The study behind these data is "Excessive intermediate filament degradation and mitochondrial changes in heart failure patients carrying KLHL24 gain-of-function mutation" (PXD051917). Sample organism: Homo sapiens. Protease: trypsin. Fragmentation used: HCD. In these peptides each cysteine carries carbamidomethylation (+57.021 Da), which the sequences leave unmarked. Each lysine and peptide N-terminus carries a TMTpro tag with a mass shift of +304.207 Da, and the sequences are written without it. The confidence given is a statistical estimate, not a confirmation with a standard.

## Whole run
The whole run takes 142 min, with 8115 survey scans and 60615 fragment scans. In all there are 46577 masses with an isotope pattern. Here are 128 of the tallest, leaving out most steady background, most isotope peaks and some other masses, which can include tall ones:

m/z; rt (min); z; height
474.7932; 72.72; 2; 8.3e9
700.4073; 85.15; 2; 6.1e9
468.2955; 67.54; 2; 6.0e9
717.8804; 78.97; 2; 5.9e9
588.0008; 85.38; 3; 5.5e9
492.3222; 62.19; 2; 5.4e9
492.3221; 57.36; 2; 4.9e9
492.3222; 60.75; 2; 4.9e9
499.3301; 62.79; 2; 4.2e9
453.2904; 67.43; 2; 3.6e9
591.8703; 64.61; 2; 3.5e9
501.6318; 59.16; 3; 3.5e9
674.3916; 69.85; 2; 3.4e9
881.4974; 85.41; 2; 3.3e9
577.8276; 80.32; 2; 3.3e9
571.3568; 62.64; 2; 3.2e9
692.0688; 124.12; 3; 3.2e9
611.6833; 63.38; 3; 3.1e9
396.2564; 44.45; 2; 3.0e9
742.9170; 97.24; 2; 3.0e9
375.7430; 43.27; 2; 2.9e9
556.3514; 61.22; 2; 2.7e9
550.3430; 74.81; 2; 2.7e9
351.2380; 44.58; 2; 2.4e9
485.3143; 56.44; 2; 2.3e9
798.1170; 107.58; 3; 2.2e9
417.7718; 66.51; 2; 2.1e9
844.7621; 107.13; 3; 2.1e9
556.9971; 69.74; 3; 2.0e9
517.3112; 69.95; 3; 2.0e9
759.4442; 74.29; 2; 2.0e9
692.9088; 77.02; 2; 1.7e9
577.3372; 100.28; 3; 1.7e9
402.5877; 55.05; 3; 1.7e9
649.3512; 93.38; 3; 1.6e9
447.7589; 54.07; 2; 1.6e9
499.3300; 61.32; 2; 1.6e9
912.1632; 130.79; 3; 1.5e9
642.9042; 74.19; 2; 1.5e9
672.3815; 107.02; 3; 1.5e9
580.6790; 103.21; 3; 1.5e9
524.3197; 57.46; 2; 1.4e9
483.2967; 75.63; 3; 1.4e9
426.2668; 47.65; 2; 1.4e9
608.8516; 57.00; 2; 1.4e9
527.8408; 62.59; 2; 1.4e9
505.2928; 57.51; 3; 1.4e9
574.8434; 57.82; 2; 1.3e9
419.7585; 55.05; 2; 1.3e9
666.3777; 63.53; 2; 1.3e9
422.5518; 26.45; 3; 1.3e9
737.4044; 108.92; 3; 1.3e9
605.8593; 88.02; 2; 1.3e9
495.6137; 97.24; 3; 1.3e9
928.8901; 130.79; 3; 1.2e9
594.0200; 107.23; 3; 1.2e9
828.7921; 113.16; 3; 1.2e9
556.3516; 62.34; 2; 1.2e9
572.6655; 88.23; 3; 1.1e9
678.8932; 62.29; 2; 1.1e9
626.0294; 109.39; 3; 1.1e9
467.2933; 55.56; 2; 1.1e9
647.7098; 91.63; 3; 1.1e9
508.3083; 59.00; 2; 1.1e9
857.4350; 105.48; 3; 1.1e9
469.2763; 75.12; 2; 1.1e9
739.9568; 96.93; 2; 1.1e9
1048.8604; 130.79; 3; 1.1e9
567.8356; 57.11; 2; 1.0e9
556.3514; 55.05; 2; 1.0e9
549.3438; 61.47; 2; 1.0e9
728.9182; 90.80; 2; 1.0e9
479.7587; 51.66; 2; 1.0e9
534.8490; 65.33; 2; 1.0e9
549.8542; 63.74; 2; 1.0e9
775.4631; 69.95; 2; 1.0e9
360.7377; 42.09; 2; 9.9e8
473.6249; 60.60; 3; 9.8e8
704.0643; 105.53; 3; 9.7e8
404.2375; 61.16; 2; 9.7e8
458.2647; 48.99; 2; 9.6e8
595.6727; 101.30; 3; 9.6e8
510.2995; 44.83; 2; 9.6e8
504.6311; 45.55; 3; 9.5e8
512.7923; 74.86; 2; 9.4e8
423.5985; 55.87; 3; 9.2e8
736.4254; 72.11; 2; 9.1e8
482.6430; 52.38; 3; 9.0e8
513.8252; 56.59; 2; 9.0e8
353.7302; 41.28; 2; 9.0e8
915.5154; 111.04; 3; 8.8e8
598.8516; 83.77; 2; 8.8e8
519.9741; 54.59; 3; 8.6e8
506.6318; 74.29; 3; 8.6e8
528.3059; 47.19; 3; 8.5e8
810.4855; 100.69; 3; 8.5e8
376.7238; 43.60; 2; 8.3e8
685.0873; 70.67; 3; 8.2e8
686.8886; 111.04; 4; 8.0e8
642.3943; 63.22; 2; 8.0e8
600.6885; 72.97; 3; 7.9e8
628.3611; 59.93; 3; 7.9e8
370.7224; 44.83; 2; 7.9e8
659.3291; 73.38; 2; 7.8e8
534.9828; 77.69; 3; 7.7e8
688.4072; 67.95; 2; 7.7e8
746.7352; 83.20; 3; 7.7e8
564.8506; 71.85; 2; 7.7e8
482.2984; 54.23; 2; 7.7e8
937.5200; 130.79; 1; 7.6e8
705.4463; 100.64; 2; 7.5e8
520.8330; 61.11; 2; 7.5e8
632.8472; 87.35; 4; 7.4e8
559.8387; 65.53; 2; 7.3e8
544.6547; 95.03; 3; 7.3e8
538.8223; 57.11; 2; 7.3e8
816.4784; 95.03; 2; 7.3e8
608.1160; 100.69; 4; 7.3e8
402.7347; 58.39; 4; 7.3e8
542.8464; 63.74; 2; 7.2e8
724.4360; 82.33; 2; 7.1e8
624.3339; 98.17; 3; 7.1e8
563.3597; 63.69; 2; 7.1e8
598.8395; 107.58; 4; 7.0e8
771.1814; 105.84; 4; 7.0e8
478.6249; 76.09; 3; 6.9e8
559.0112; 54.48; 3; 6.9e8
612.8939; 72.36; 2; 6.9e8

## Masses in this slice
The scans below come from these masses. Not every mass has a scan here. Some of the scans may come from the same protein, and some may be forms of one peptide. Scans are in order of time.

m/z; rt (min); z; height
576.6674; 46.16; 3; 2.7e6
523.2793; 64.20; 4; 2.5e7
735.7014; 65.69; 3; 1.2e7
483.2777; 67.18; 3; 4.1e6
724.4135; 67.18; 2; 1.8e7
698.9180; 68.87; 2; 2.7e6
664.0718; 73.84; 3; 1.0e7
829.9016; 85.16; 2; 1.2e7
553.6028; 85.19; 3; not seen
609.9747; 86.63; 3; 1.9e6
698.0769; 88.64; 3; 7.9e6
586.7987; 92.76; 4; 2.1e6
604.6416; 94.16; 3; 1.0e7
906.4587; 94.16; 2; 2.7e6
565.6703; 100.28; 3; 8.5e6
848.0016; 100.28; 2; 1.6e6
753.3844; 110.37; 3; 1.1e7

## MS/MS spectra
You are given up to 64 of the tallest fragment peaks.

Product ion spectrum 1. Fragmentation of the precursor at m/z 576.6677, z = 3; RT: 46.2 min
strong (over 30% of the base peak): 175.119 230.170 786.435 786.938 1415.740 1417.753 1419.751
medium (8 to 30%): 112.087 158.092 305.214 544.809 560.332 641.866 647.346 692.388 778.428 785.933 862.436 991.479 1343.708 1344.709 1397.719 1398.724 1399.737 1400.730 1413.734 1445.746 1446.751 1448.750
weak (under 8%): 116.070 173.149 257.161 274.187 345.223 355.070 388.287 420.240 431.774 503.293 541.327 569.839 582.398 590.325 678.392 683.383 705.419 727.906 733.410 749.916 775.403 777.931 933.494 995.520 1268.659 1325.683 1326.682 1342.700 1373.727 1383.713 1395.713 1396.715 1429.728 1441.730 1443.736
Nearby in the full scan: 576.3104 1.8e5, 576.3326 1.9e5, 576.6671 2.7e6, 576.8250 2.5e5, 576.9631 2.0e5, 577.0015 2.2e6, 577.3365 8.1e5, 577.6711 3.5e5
Peptide candidates:
1. KESQGSGTAVR (prob. 0.99)
From: A-kinase anchor protein SPHKAP (SPHKAP, Q2M3C7)
Labelled peaks: [(175.119, "y1"), (274.187, "y2"), (345.223, "y3"), (503.293, "y5"), (590.325, "y6"), (647.346, "y7"), (775.403, "y8"), (862.436, "y9"), (991.479, "y10"), (541.327, "b4^2"), (569.839, "b5^2"), (641.866, "b7^2"), (692.388, "b8^2"), (727.906, "b9^2"), (158.092, "y1-NH3"), (257.161, "y2-NH3"), (683.383, "b8-H2O^2"), (112.087, "immonium R-NH3"), (305.214, "intact tag")]

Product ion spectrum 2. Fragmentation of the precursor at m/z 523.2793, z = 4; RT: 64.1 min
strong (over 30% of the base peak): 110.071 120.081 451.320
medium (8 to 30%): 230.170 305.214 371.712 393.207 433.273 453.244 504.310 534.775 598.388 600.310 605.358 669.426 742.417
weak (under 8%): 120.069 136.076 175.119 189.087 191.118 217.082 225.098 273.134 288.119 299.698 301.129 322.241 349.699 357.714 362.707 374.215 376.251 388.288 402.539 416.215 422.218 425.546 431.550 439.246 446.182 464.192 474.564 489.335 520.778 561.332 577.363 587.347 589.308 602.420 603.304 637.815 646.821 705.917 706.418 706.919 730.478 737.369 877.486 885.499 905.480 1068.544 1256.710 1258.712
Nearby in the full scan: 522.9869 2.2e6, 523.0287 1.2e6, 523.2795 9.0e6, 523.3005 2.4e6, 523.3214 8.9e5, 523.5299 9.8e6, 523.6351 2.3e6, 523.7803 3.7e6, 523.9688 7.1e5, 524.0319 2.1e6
Peptide candidates:
1. QATHYYHSEAFK (prob. 0.99)
From: A-kinase anchor protein SPHKAP (SPHKAP, Q2M3C7)
Labelled peaks: [(451.320, "y1"), (598.388, "y2"), (299.698, "y2^2"), (669.426, "y3"), (885.499, "y5"), (433.273, "b1"), (504.310, "b2"), (605.358, "b3"), (742.417, "b4"), (371.712, "b4^2"), (905.480, "b5"), (453.244, "b5^2"), (1068.544, "b6"), (534.775, "b6^2"), (603.304, "b7^2"), (402.539, "b7^3"), (646.821, "b8^2"), (431.550, "b8^3"), (474.564, "b9^3"), (587.347, "b3-H2O"), (362.707, "b4-H2O^2"), (637.815, "b8-H2O^2"), (577.363, "a3"), (877.486, "a5"), (189.087, "internal SE-CO"), (217.082, "internal SE"), (225.098, "internal HS"), (273.134, "internal HY-CO"), (288.119, "internal SEA"), (301.129, "internal HY"), (464.192, "internal HYY"), (110.071, "immonium H"), (120.081, "immonium F"), (136.076, "immonium Y"), (305.214, "intact tag")]

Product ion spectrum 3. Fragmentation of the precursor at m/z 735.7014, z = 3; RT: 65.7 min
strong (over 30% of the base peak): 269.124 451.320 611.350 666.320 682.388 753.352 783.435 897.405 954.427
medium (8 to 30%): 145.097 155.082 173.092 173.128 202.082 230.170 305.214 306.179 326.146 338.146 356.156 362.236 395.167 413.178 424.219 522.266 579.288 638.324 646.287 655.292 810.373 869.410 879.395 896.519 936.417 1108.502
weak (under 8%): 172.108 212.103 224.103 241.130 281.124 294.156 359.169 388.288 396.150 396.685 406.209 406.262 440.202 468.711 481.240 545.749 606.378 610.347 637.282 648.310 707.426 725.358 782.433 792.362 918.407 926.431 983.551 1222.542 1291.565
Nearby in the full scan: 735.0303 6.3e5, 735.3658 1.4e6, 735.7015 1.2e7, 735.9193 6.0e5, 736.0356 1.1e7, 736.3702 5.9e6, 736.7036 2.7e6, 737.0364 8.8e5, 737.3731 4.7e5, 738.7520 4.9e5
Peptide candidates:
1. GCGSSGSGPGNSITACK (prob. 0.99)
From: A-kinase anchor protein SPHKAP (SPHKAP, Q2M3C7)
Labelled peaks: [(451.320, "y1"), (611.350, "y2"), (306.179, "y2^2"), (682.388, "y3"), (783.435, "y4"), (896.519, "y5"), (983.551, "y6"), (362.236, "b1"), (522.266, "b2"), (579.288, "b3"), (666.320, "b4"), (753.352, "b5"), (810.373, "b6"), (897.405, "b7"), (954.427, "b8"), (1108.502, "b10"), (1222.542, "b11"), (648.310, "b4-H2O"), (792.362, "b6-H2O"), (879.395, "b7-H2O"), (936.417, "b8-H2O"), (1291.565, "b12-H2O"), (638.324, "a4"), (725.358, "a5"), (869.410, "a7"), (926.431, "a8"), (145.097, "internal TA-CO"), (155.082, "internal GP"), (173.092, "internal TA"), (202.082, "internal NS"), (212.103, "internal GPG"), (269.124, "internal PGN"), (326.146, "internal GPGN"), (356.156, "internal PGNS"), (305.214, "intact tag")]

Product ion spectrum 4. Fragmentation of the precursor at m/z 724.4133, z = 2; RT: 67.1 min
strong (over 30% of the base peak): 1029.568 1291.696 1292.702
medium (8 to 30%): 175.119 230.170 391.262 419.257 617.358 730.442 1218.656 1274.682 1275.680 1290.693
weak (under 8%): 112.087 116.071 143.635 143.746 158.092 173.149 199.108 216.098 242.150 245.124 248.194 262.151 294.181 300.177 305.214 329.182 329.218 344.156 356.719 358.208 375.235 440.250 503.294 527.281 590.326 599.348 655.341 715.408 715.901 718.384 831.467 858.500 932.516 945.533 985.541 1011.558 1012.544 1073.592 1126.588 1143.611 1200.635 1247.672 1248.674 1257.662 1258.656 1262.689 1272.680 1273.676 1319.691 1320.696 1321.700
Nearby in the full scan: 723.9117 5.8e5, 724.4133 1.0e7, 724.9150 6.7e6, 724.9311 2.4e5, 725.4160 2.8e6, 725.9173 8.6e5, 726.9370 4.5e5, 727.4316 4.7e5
Peptide candidates:
1. NPTLQSQLSR (prob. 0.99)
From: A-kinase anchor protein SPHKAP (SPHKAP, Q2M3C7)
Labelled peaks: [(175.119, "y1"), (262.151, "y2"), (375.235, "y3"), (503.294, "y4"), (590.326, "y5"), (718.384, "y6"), (831.467, "y7"), (932.516, "y8"), (1029.568, "y9"), (419.257, "b1"), (617.358, "b3"), (730.442, "b4"), (858.500, "b5"), (945.533, "b6"), (1073.592, "b7"), (158.092, "y1-NH3"), (245.124, "y2-NH3"), (358.208, "y3-NH3"), (1011.558, "y9-H2O"), (1012.544, "y9-NH3"), (599.348, "b3-H2O"), (391.262, "a1"), (715.408, "precursor-H2O^2"), (715.901, "precursor-NH3^2"), (329.182, "internal LQS"), (344.156, "internal QSQ"), (440.250, "internal PTLQ"), (527.281, "internal PTLQS"), (655.341, "internal PTLQSQ"), (112.087, "immonium R-NH3"), (305.214, "intact tag")]

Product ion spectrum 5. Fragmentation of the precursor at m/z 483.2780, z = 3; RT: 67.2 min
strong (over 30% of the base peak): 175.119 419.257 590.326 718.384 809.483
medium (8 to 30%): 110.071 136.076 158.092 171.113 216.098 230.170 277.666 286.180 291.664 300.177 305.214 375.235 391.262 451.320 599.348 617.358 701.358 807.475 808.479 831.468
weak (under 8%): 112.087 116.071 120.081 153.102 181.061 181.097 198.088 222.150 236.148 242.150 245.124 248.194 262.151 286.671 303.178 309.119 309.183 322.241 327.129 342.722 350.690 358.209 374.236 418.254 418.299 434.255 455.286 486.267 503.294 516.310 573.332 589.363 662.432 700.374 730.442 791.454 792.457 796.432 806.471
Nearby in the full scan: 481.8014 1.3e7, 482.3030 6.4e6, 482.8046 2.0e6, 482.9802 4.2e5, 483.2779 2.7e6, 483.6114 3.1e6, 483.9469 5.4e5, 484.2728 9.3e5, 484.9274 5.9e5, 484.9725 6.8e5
Same neutral mass as scan 4, in a different charge state and at about the same time. Shared peaks include that scan's b4, y1, y2, y3, y4, y5, y6 and y7.
Peptide candidates:
1. NPTLQSQLSR (prob. 0.99)
From: A-kinase anchor protein SPHKAP (SPHKAP, Q2M3C7)
Labelled peaks: [(175.119, "y1"), (262.151, "y2"), (375.235, "y3"), (503.294, "y4"), (590.326, "y5"), (718.384, "y6"), (831.468, "y7"), (419.257, "b1"), (516.310, "b2"), (617.358, "b3"), (730.442, "b4"), (158.092, "y1-NH3"), (245.124, "y2-NH3"), (358.209, "y3-NH3"), (486.267, "y4-NH3"), (700.374, "y6-H2O"), (701.358, "y6-NH3"), (350.690, "y6-H2O^2"), (599.348, "b3-H2O"), (391.262, "a1"), (589.363, "a3"), (198.088, "internal QS-H2O"), (216.098, "internal QS"), (242.150, "internal LQ"), (112.087, "immonium R-NH3"), (305.214, "intact tag")]

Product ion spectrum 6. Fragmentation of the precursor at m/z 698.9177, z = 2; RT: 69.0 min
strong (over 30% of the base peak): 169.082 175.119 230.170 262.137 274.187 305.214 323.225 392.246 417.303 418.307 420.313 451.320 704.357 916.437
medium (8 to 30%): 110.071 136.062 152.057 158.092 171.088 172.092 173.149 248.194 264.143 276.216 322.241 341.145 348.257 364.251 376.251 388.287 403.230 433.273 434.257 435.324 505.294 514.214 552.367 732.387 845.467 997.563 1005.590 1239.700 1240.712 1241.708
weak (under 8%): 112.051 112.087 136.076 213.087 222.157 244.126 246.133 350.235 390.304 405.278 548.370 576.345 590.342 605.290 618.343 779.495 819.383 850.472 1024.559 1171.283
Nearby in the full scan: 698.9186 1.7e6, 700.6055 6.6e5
Peptide candidates:
1. SPENLTK (prob. 0.90)
From: A-kinase anchor protein SPHKAP (SPHKAP, Q2M3C7)
Labelled peaks: [(451.320, "y1"), (552.367, "y2"), (779.495, "y4"), (1005.590, "y6"), (392.246, "b1"), (618.343, "b3"), (732.387, "b4"), (845.467, "b5"), (364.251, "a1"), (590.342, "a3"), (305.214, "intact tag")]

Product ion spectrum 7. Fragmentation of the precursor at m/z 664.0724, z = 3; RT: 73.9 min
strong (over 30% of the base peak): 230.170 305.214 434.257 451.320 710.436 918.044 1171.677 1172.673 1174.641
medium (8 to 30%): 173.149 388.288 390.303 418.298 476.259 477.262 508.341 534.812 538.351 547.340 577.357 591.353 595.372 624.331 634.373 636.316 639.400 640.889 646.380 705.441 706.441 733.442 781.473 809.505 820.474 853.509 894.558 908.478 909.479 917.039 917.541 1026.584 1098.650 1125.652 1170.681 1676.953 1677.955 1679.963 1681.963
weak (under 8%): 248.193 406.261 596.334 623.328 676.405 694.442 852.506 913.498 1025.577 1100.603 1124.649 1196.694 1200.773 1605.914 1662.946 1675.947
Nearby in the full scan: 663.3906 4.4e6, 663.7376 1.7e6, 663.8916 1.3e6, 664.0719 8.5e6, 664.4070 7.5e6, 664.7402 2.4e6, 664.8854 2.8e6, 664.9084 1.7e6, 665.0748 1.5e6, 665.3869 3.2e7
Peptide candidates:
1. ESDKLVATSK (prob. 0.99)
From: Sorting nexin-9 (SNX9, Q9Y5X1)
Labelled peaks: [(451.320, "y1"), (538.351, "y2"), (639.400, "y3"), (710.436, "y4"), (809.505, "y5"), (434.257, "b1"), (636.316, "b3"), (534.812, "b4^2"), (591.353, "b5^2"), (640.889, "b6^2"), (676.405, "b7^2"), (406.261, "a1"), (305.214, "intact tag")]

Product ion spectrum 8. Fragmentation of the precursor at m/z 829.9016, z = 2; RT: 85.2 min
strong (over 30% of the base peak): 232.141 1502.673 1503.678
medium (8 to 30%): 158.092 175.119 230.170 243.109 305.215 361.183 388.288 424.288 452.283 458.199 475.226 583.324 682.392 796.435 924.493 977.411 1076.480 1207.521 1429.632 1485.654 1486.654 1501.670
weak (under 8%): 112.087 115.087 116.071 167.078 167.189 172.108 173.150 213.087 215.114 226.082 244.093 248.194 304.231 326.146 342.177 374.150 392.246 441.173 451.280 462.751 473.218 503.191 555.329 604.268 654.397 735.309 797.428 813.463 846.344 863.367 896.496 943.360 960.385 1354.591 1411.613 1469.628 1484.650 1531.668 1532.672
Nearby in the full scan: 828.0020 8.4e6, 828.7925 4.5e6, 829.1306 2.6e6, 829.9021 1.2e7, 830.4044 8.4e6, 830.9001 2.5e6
Peptide candidates:
1. FMVNQMENEGR (prob. 0.99)
From: A-kinase anchor protein SPHKAP (SPHKAP, Q2M3C7)
Labelled peaks: [(175.119, "y1"), (232.141, "y2"), (361.183, "y3"), (475.226, "y4"), (604.268, "y5"), (735.309, "y6"), (863.367, "y7"), (977.411, "y8"), (1076.480, "y9"), (1207.521, "y10"), (452.283, "b1"), (583.324, "b2"), (682.392, "b3"), (796.435, "b4"), (924.493, "b5"), (158.092, "y1-NH3"), (215.114, "y2-NH3"), (458.199, "y4-NH3"), (846.344, "y7-NH3"), (960.385, "y8-NH3"), (424.288, "a1"), (555.329, "a2"), (654.397, "a3"), (896.496, "a5"), (226.082, "internal EN-H2O"), (243.109, "internal NQ"), (244.093, "internal EN"), (342.177, "internal VNQ"), (374.150, "internal NQM"), (473.218, "internal MVNQ"), (503.191, "internal NQME"), (112.087, "immonium R-NH3"), (305.215, "intact tag")]

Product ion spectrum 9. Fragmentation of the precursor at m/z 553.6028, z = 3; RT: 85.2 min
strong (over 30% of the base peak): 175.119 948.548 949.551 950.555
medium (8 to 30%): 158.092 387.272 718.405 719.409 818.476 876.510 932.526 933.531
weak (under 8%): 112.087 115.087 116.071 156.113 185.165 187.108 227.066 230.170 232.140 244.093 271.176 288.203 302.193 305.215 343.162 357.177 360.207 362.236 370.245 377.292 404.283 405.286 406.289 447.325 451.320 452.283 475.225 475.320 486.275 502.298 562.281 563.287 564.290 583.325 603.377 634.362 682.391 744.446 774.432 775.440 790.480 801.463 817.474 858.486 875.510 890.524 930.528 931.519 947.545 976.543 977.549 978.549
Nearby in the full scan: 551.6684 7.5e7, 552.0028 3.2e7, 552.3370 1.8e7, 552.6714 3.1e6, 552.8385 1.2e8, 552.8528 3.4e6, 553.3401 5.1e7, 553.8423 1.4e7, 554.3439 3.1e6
Same neutral mass as scan 8, in a different charge state and at about the same time. Recurring here: that scan's b1, b2, b3, y1, y2 and y4.
Peptide candidates:
1. FMVNQMENEGR (prob. 0.90)
From: A-kinase anchor protein SPHKAP (SPHKAP, Q2M3C7)
Labelled peaks: [(175.119, "y1"), (232.140, "y2"), (475.225, "y4"), (452.283, "b1"), (583.325, "b2"), (682.391, "b3"), (158.092, "y1-NH3"), (112.087, "immonium R-NH3"), (305.215, "intact tag")]

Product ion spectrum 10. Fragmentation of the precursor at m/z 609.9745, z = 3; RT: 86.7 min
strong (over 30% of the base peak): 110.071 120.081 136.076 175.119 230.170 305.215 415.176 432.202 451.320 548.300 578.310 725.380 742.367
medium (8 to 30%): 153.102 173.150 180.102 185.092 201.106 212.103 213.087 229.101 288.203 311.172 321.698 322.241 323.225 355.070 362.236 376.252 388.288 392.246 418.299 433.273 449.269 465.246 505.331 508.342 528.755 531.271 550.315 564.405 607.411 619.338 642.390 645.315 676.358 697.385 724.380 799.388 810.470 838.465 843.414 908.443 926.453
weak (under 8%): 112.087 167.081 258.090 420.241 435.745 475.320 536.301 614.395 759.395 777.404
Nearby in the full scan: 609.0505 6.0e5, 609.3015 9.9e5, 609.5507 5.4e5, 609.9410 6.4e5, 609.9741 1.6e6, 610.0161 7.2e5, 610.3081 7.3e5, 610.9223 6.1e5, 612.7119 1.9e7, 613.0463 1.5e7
Peptide candidates:
1. GSEFLM[Oxidation]TPNVPCR (prob. 0.99)
From: A-kinase anchor protein SPHKAP (SPHKAP, Q2M3C7)
Labelled peaks: [(175.119, "y1"), (432.202, "y3"), (531.271, "y4"), (645.315, "y5"), (742.367, "y6"), (843.414, "y7"), (362.236, "b1"), (449.269, "b2"), (578.310, "b3"), (725.380, "b4"), (838.465, "b5"), (415.176, "y3-NH3"), (926.453, "y8-CH4SO"), (550.315, "a3"), (697.385, "a4"), (810.470, "a5"), (311.172, "internal PNV"), (112.087, "immonium R-NH3"), (120.081, "immonium F"), (305.215, "intact tag")]

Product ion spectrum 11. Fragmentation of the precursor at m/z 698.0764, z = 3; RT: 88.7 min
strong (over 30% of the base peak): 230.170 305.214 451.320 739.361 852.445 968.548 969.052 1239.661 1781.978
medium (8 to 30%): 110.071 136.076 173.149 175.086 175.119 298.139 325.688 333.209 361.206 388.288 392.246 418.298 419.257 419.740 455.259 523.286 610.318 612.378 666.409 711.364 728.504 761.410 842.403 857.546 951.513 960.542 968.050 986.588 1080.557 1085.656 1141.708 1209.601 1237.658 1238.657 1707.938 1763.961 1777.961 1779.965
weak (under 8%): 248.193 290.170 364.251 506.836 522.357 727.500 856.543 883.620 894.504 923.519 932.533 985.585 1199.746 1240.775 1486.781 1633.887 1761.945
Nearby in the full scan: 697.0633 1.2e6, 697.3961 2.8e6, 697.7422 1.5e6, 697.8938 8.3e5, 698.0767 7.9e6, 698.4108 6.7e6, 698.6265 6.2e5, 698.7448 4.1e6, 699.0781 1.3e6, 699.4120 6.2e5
Peptide candidates:
1. SMSELVEEKK (prob. 0.99)
From: a variant or close relative of A-kinase anchor protein SPHKAP (SPHKAP, Q2M3C7)
Labelled peaks: [(451.320, "y1"), (883.620, "y2"), (506.836, "y3^2"), (1141.708, "y4"), (1240.775, "y5"), (392.246, "b1"), (523.286, "b2"), (610.318, "b3"), (739.361, "b4"), (852.445, "b5"), (951.513, "b6"), (1080.557, "b7"), (1209.601, "b8"), (612.378, "y5-NH3^2"), (364.251, "a1"), (711.364, "a4"), (923.519, "a6"), (305.214, "intact tag")]

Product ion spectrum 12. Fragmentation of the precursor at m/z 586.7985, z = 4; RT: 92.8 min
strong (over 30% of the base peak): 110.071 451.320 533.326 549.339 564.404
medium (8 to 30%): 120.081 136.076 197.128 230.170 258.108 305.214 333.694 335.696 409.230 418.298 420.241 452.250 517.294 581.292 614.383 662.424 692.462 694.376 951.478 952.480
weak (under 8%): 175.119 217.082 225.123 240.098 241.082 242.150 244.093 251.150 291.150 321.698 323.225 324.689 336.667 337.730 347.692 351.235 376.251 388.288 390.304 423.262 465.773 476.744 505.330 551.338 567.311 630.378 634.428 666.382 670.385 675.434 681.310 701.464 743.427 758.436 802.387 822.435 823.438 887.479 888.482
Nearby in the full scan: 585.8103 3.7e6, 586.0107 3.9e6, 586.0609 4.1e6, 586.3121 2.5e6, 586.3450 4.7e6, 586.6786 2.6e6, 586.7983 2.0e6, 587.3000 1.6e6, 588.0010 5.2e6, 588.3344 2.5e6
Peptide candidates:
1. DLHFLMECNHEYK (prob. 0.99)
From: Sorting nexin-9 (SNX9, Q9Y5X1)
Labelled peaks: [(451.320, "y1"), (614.383, "y2"), (743.427, "y3"), (420.241, "b1"), (533.326, "b2"), (670.385, "b3"), (335.696, "b3^2"), (409.230, "b4^2"), (465.773, "b5^2"), (505.330, "a2"), (251.150, "internal LH"), (110.071, "immonium H"), (120.081, "immonium F"), (136.076, "immonium Y"), (305.214, "intact tag")]
Likely also present: M[Oxidation]ELQEIQLK, 3+, precursor 586.01. Ions: y2 564.404, b2 581.292, y3 692.462, b3 694.376, b4 822.435, b5 951.478

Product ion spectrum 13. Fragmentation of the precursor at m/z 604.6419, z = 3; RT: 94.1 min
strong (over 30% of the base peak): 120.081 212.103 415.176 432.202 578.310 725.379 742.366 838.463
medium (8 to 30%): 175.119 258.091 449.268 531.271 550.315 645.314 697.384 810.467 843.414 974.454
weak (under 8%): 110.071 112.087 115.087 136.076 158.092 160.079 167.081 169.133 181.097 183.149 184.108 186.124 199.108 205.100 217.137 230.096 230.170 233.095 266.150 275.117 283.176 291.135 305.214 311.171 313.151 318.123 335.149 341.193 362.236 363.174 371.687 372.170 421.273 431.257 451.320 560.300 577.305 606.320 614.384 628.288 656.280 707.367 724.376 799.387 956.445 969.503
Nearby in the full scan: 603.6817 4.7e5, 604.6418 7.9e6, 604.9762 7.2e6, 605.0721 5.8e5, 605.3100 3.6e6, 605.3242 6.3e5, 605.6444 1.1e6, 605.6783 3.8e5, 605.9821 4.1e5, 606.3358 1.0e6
Against scan 10, the neutral mass is about 16.00 Da lighter. Recurring here: that scan's b4, b5, y1, y3, y4, y5, y6 and y7.
Peptide candidates:
1. GSEFLMTPNVPCR (prob. 0.99)
From: A-kinase anchor protein SPHKAP (SPHKAP, Q2M3C7)
Labelled peaks: [(175.119, "y1"), (335.149, "y2"), (432.202, "y3"), (531.271, "y4"), (645.314, "y5"), (742.366, "y6"), (371.687, "y6^2"), (843.414, "y7"), (974.454, "y8"), (362.236, "b1"), (449.268, "b2"), (578.310, "b3"), (725.379, "b4"), (838.463, "b5"), (969.503, "b6"), (158.092, "y1-NH3"), (318.123, "y2-NH3"), (415.176, "y3-NH3"), (628.288, "y5-NH3"), (363.174, "y6-NH3^2"), (956.445, "y8-H2O"), (431.257, "b2-H2O"), (560.300, "b3-H2O"), (707.367, "b4-H2O"), (421.273, "a2"), (550.315, "a3"), (697.384, "a4"), (810.467, "a5"), (181.097, "internal TP-H2O"), (184.108, "internal PN-CO"), (199.108, "internal TP"), (205.100, "internal MT-CO"), (212.103, "internal PN"), (230.096, "internal PC-CO"), (233.095, "internal MT"), (258.091, "internal PC"), (311.171, "internal PNV"), (313.151, "internal TPN"), (112.087, "immonium R-NH3"), (120.081, "immonium F"), (305.214, "intact tag")]

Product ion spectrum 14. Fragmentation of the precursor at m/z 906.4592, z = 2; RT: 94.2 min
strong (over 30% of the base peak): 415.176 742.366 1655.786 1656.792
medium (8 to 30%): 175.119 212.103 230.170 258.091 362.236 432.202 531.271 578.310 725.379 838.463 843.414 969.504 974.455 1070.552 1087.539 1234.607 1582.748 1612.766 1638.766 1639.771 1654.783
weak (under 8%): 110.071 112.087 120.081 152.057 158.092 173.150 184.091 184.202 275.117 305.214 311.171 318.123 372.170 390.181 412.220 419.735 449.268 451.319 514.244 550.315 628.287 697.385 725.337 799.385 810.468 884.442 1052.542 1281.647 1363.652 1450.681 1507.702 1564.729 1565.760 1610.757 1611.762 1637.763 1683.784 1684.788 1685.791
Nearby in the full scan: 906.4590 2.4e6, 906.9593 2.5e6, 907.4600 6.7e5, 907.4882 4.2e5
The same neutral mass as scan 13, in a different charge state and at about the same time. The peaks in common include that scan's b5, b6, y1, y3, y4, y6, y7 and y8.
Peptide candidates:
1. GSEFLMTPNVPCR (prob. 0.99)
From: A-kinase anchor protein SPHKAP (SPHKAP, Q2M3C7)
Labelled peaks: [(175.119, "y1"), (432.202, "y3"), (531.271, "y4"), (742.366, "y6"), (843.414, "y7"), (974.455, "y8"), (1087.539, "y9"), (1234.607, "y10"), (1363.652, "y11"), (1450.681, "y12"), (362.236, "b1"), (449.268, "b2"), (578.310, "b3"), (725.379, "b4"), (838.463, "b5"), (969.504, "b6"), (1070.552, "b7"), (1281.647, "b9"), (158.092, "y1-NH3"), (318.123, "y2-NH3"), (415.176, "y3-NH3"), (514.244, "y4-NH3"), (628.287, "y5-NH3"), (725.337, "y6-NH3"), (1052.542, "b7-H2O"), (550.315, "a3"), (697.385, "a4"), (810.468, "a5"), (212.103, "internal PN"), (258.091, "internal PC"), (311.171, "internal PNV"), (412.220, "internal TPNV"), (112.087, "immonium R-NH3"), (120.081, "immonium F"), (305.214, "intact tag")]

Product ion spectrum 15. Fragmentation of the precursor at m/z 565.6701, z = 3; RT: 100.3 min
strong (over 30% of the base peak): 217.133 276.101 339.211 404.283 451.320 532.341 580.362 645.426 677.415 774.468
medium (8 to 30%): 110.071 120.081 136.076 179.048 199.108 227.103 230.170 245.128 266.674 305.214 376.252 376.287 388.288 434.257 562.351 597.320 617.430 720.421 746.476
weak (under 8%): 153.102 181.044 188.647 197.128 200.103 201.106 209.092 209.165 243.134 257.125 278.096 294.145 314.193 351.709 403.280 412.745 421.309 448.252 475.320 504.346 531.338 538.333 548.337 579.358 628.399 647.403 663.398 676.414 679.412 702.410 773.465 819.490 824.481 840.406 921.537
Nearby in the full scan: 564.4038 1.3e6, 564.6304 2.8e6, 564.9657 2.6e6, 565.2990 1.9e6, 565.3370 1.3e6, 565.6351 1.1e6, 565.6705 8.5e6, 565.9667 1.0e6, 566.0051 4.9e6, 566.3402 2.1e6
Peptide candidates:
1. VQLEPFPEK (prob. 0.99)
From: Deoxyguanosine kinase, mitochondrial (DGUOK, Q16854)
Labelled peaks: [(451.320, "y1"), (580.362, "y2"), (677.415, "y3"), (339.211, "y3^2"), (824.481, "y4"), (412.745, "y4^2"), (921.537, "y5"), (404.283, "b1"), (532.341, "b2"), (645.426, "b3"), (774.468, "b4"), (562.351, "y2-H2O"), (628.399, "b3-NH3"), (376.287, "a1"), (504.346, "a2"), (617.430, "a3"), (746.476, "a4"), (199.108, "internal EP-CO"), (209.092, "internal EP-H2O"), (217.133, "internal PF-CO"), (227.103, "internal EP"), (243.134, "internal LE"), (245.128, "internal PF"), (120.081, "immonium F"), (305.214, "intact tag")]

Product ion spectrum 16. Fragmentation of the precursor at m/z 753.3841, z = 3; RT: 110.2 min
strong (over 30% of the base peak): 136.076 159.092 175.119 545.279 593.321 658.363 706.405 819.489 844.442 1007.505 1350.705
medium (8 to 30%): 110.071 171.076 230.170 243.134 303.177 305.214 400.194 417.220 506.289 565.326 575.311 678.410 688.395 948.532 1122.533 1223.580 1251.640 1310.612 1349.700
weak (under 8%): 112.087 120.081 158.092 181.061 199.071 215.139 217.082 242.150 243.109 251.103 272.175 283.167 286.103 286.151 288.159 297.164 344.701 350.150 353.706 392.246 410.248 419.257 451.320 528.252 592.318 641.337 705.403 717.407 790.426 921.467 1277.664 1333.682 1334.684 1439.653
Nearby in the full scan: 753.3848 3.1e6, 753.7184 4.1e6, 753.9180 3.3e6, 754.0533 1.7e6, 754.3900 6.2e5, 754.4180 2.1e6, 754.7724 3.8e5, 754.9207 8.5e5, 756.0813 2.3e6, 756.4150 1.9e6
Peptide candidates:
1. SNSLLESTDYWLQNQR (prob. 0.99)
From: A-kinase anchor protein SPHKAP (SPHKAP, Q2M3C7)
Labelled peaks: [(175.119, "y1"), (303.177, "y2"), (417.220, "y3"), (545.279, "y4"), (658.363, "y5"), (844.442, "y6"), (1007.505, "y7"), (1122.533, "y8"), (1223.580, "y9"), (1310.612, "y10"), (1439.653, "y11"), (392.246, "b1"), (506.289, "b2"), (593.321, "b3"), (706.405, "b4"), (819.489, "b5"), (948.532, "b6"), (1251.640, "b9"), (158.092, "y1-NH3"), (286.151, "y2-NH3"), (400.194, "y3-NH3"), (528.252, "y4-NH3"), (641.337, "y5-NH3"), (575.311, "b3-H2O"), (688.395, "b4-H2O"), (565.326, "a3"), (678.410, "a4"), (199.071, "internal ES-H2O"), (215.139, "internal LE-CO"), (217.082, "internal ES"), (242.150, "internal LQ"), (243.109, "internal QN"), (243.134, "internal LE"), (350.150, "internal YW"), (112.087, "immonium R-NH3"), (136.076, "immonium Y"), (159.092, "immonium W"), (305.214, "intact tag")]

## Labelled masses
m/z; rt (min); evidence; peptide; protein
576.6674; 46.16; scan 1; KESQGSGTAVR; SPHKAP
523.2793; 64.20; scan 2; QATHYYHSEAFK; SPHKAP
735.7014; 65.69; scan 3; GCGSSGSGPGNSITACK; SPHKAP
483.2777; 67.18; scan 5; NPTLQSQLSR; SPHKAP
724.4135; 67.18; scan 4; NPTLQSQLSR; SPHKAP
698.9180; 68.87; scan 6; SPENLTK; SPHKAP
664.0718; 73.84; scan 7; ESDKLVATSK; SNX9
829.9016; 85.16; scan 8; FMVNQMENEGR; SPHKAP
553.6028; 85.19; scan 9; FMVNQMENEGR; SPHKAP
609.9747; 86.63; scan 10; GSEFLM[Oxidation]TPNVPCR; SPHKAP
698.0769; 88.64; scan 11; SMSELVEEKK; a variant or close relative of SPHKAP
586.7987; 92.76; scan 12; DLHFLMECNHEYK; SNX9
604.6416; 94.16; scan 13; GSEFLMTPNVPCR; SPHKAP
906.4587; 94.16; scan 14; GSEFLMTPNVPCR; SPHKAP
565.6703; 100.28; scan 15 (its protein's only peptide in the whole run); VQLEPFPEK; DGUOK (rests on one peptide)
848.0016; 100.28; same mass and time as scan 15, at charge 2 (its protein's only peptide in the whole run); VQLEPFPEK; DGUOK (rests on one peptide)
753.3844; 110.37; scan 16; SNSLLESTDYWLQNQR; SPHKAP

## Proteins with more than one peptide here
- Scans 1, 2, 3, 4, 5, 6, 8, 9, 10, 11, 13, 14 and 16: 9 peptides of A-kinase anchor protein SPHKAP (SPHKAP, Q2M3C7) or of its close relatives.
- Scans 7 and 12: 2 peptides of Sorting nexin-9 (SNX9, Q9Y5X1). These scans cover residues 485-497 and 519-528 of its 595 residues.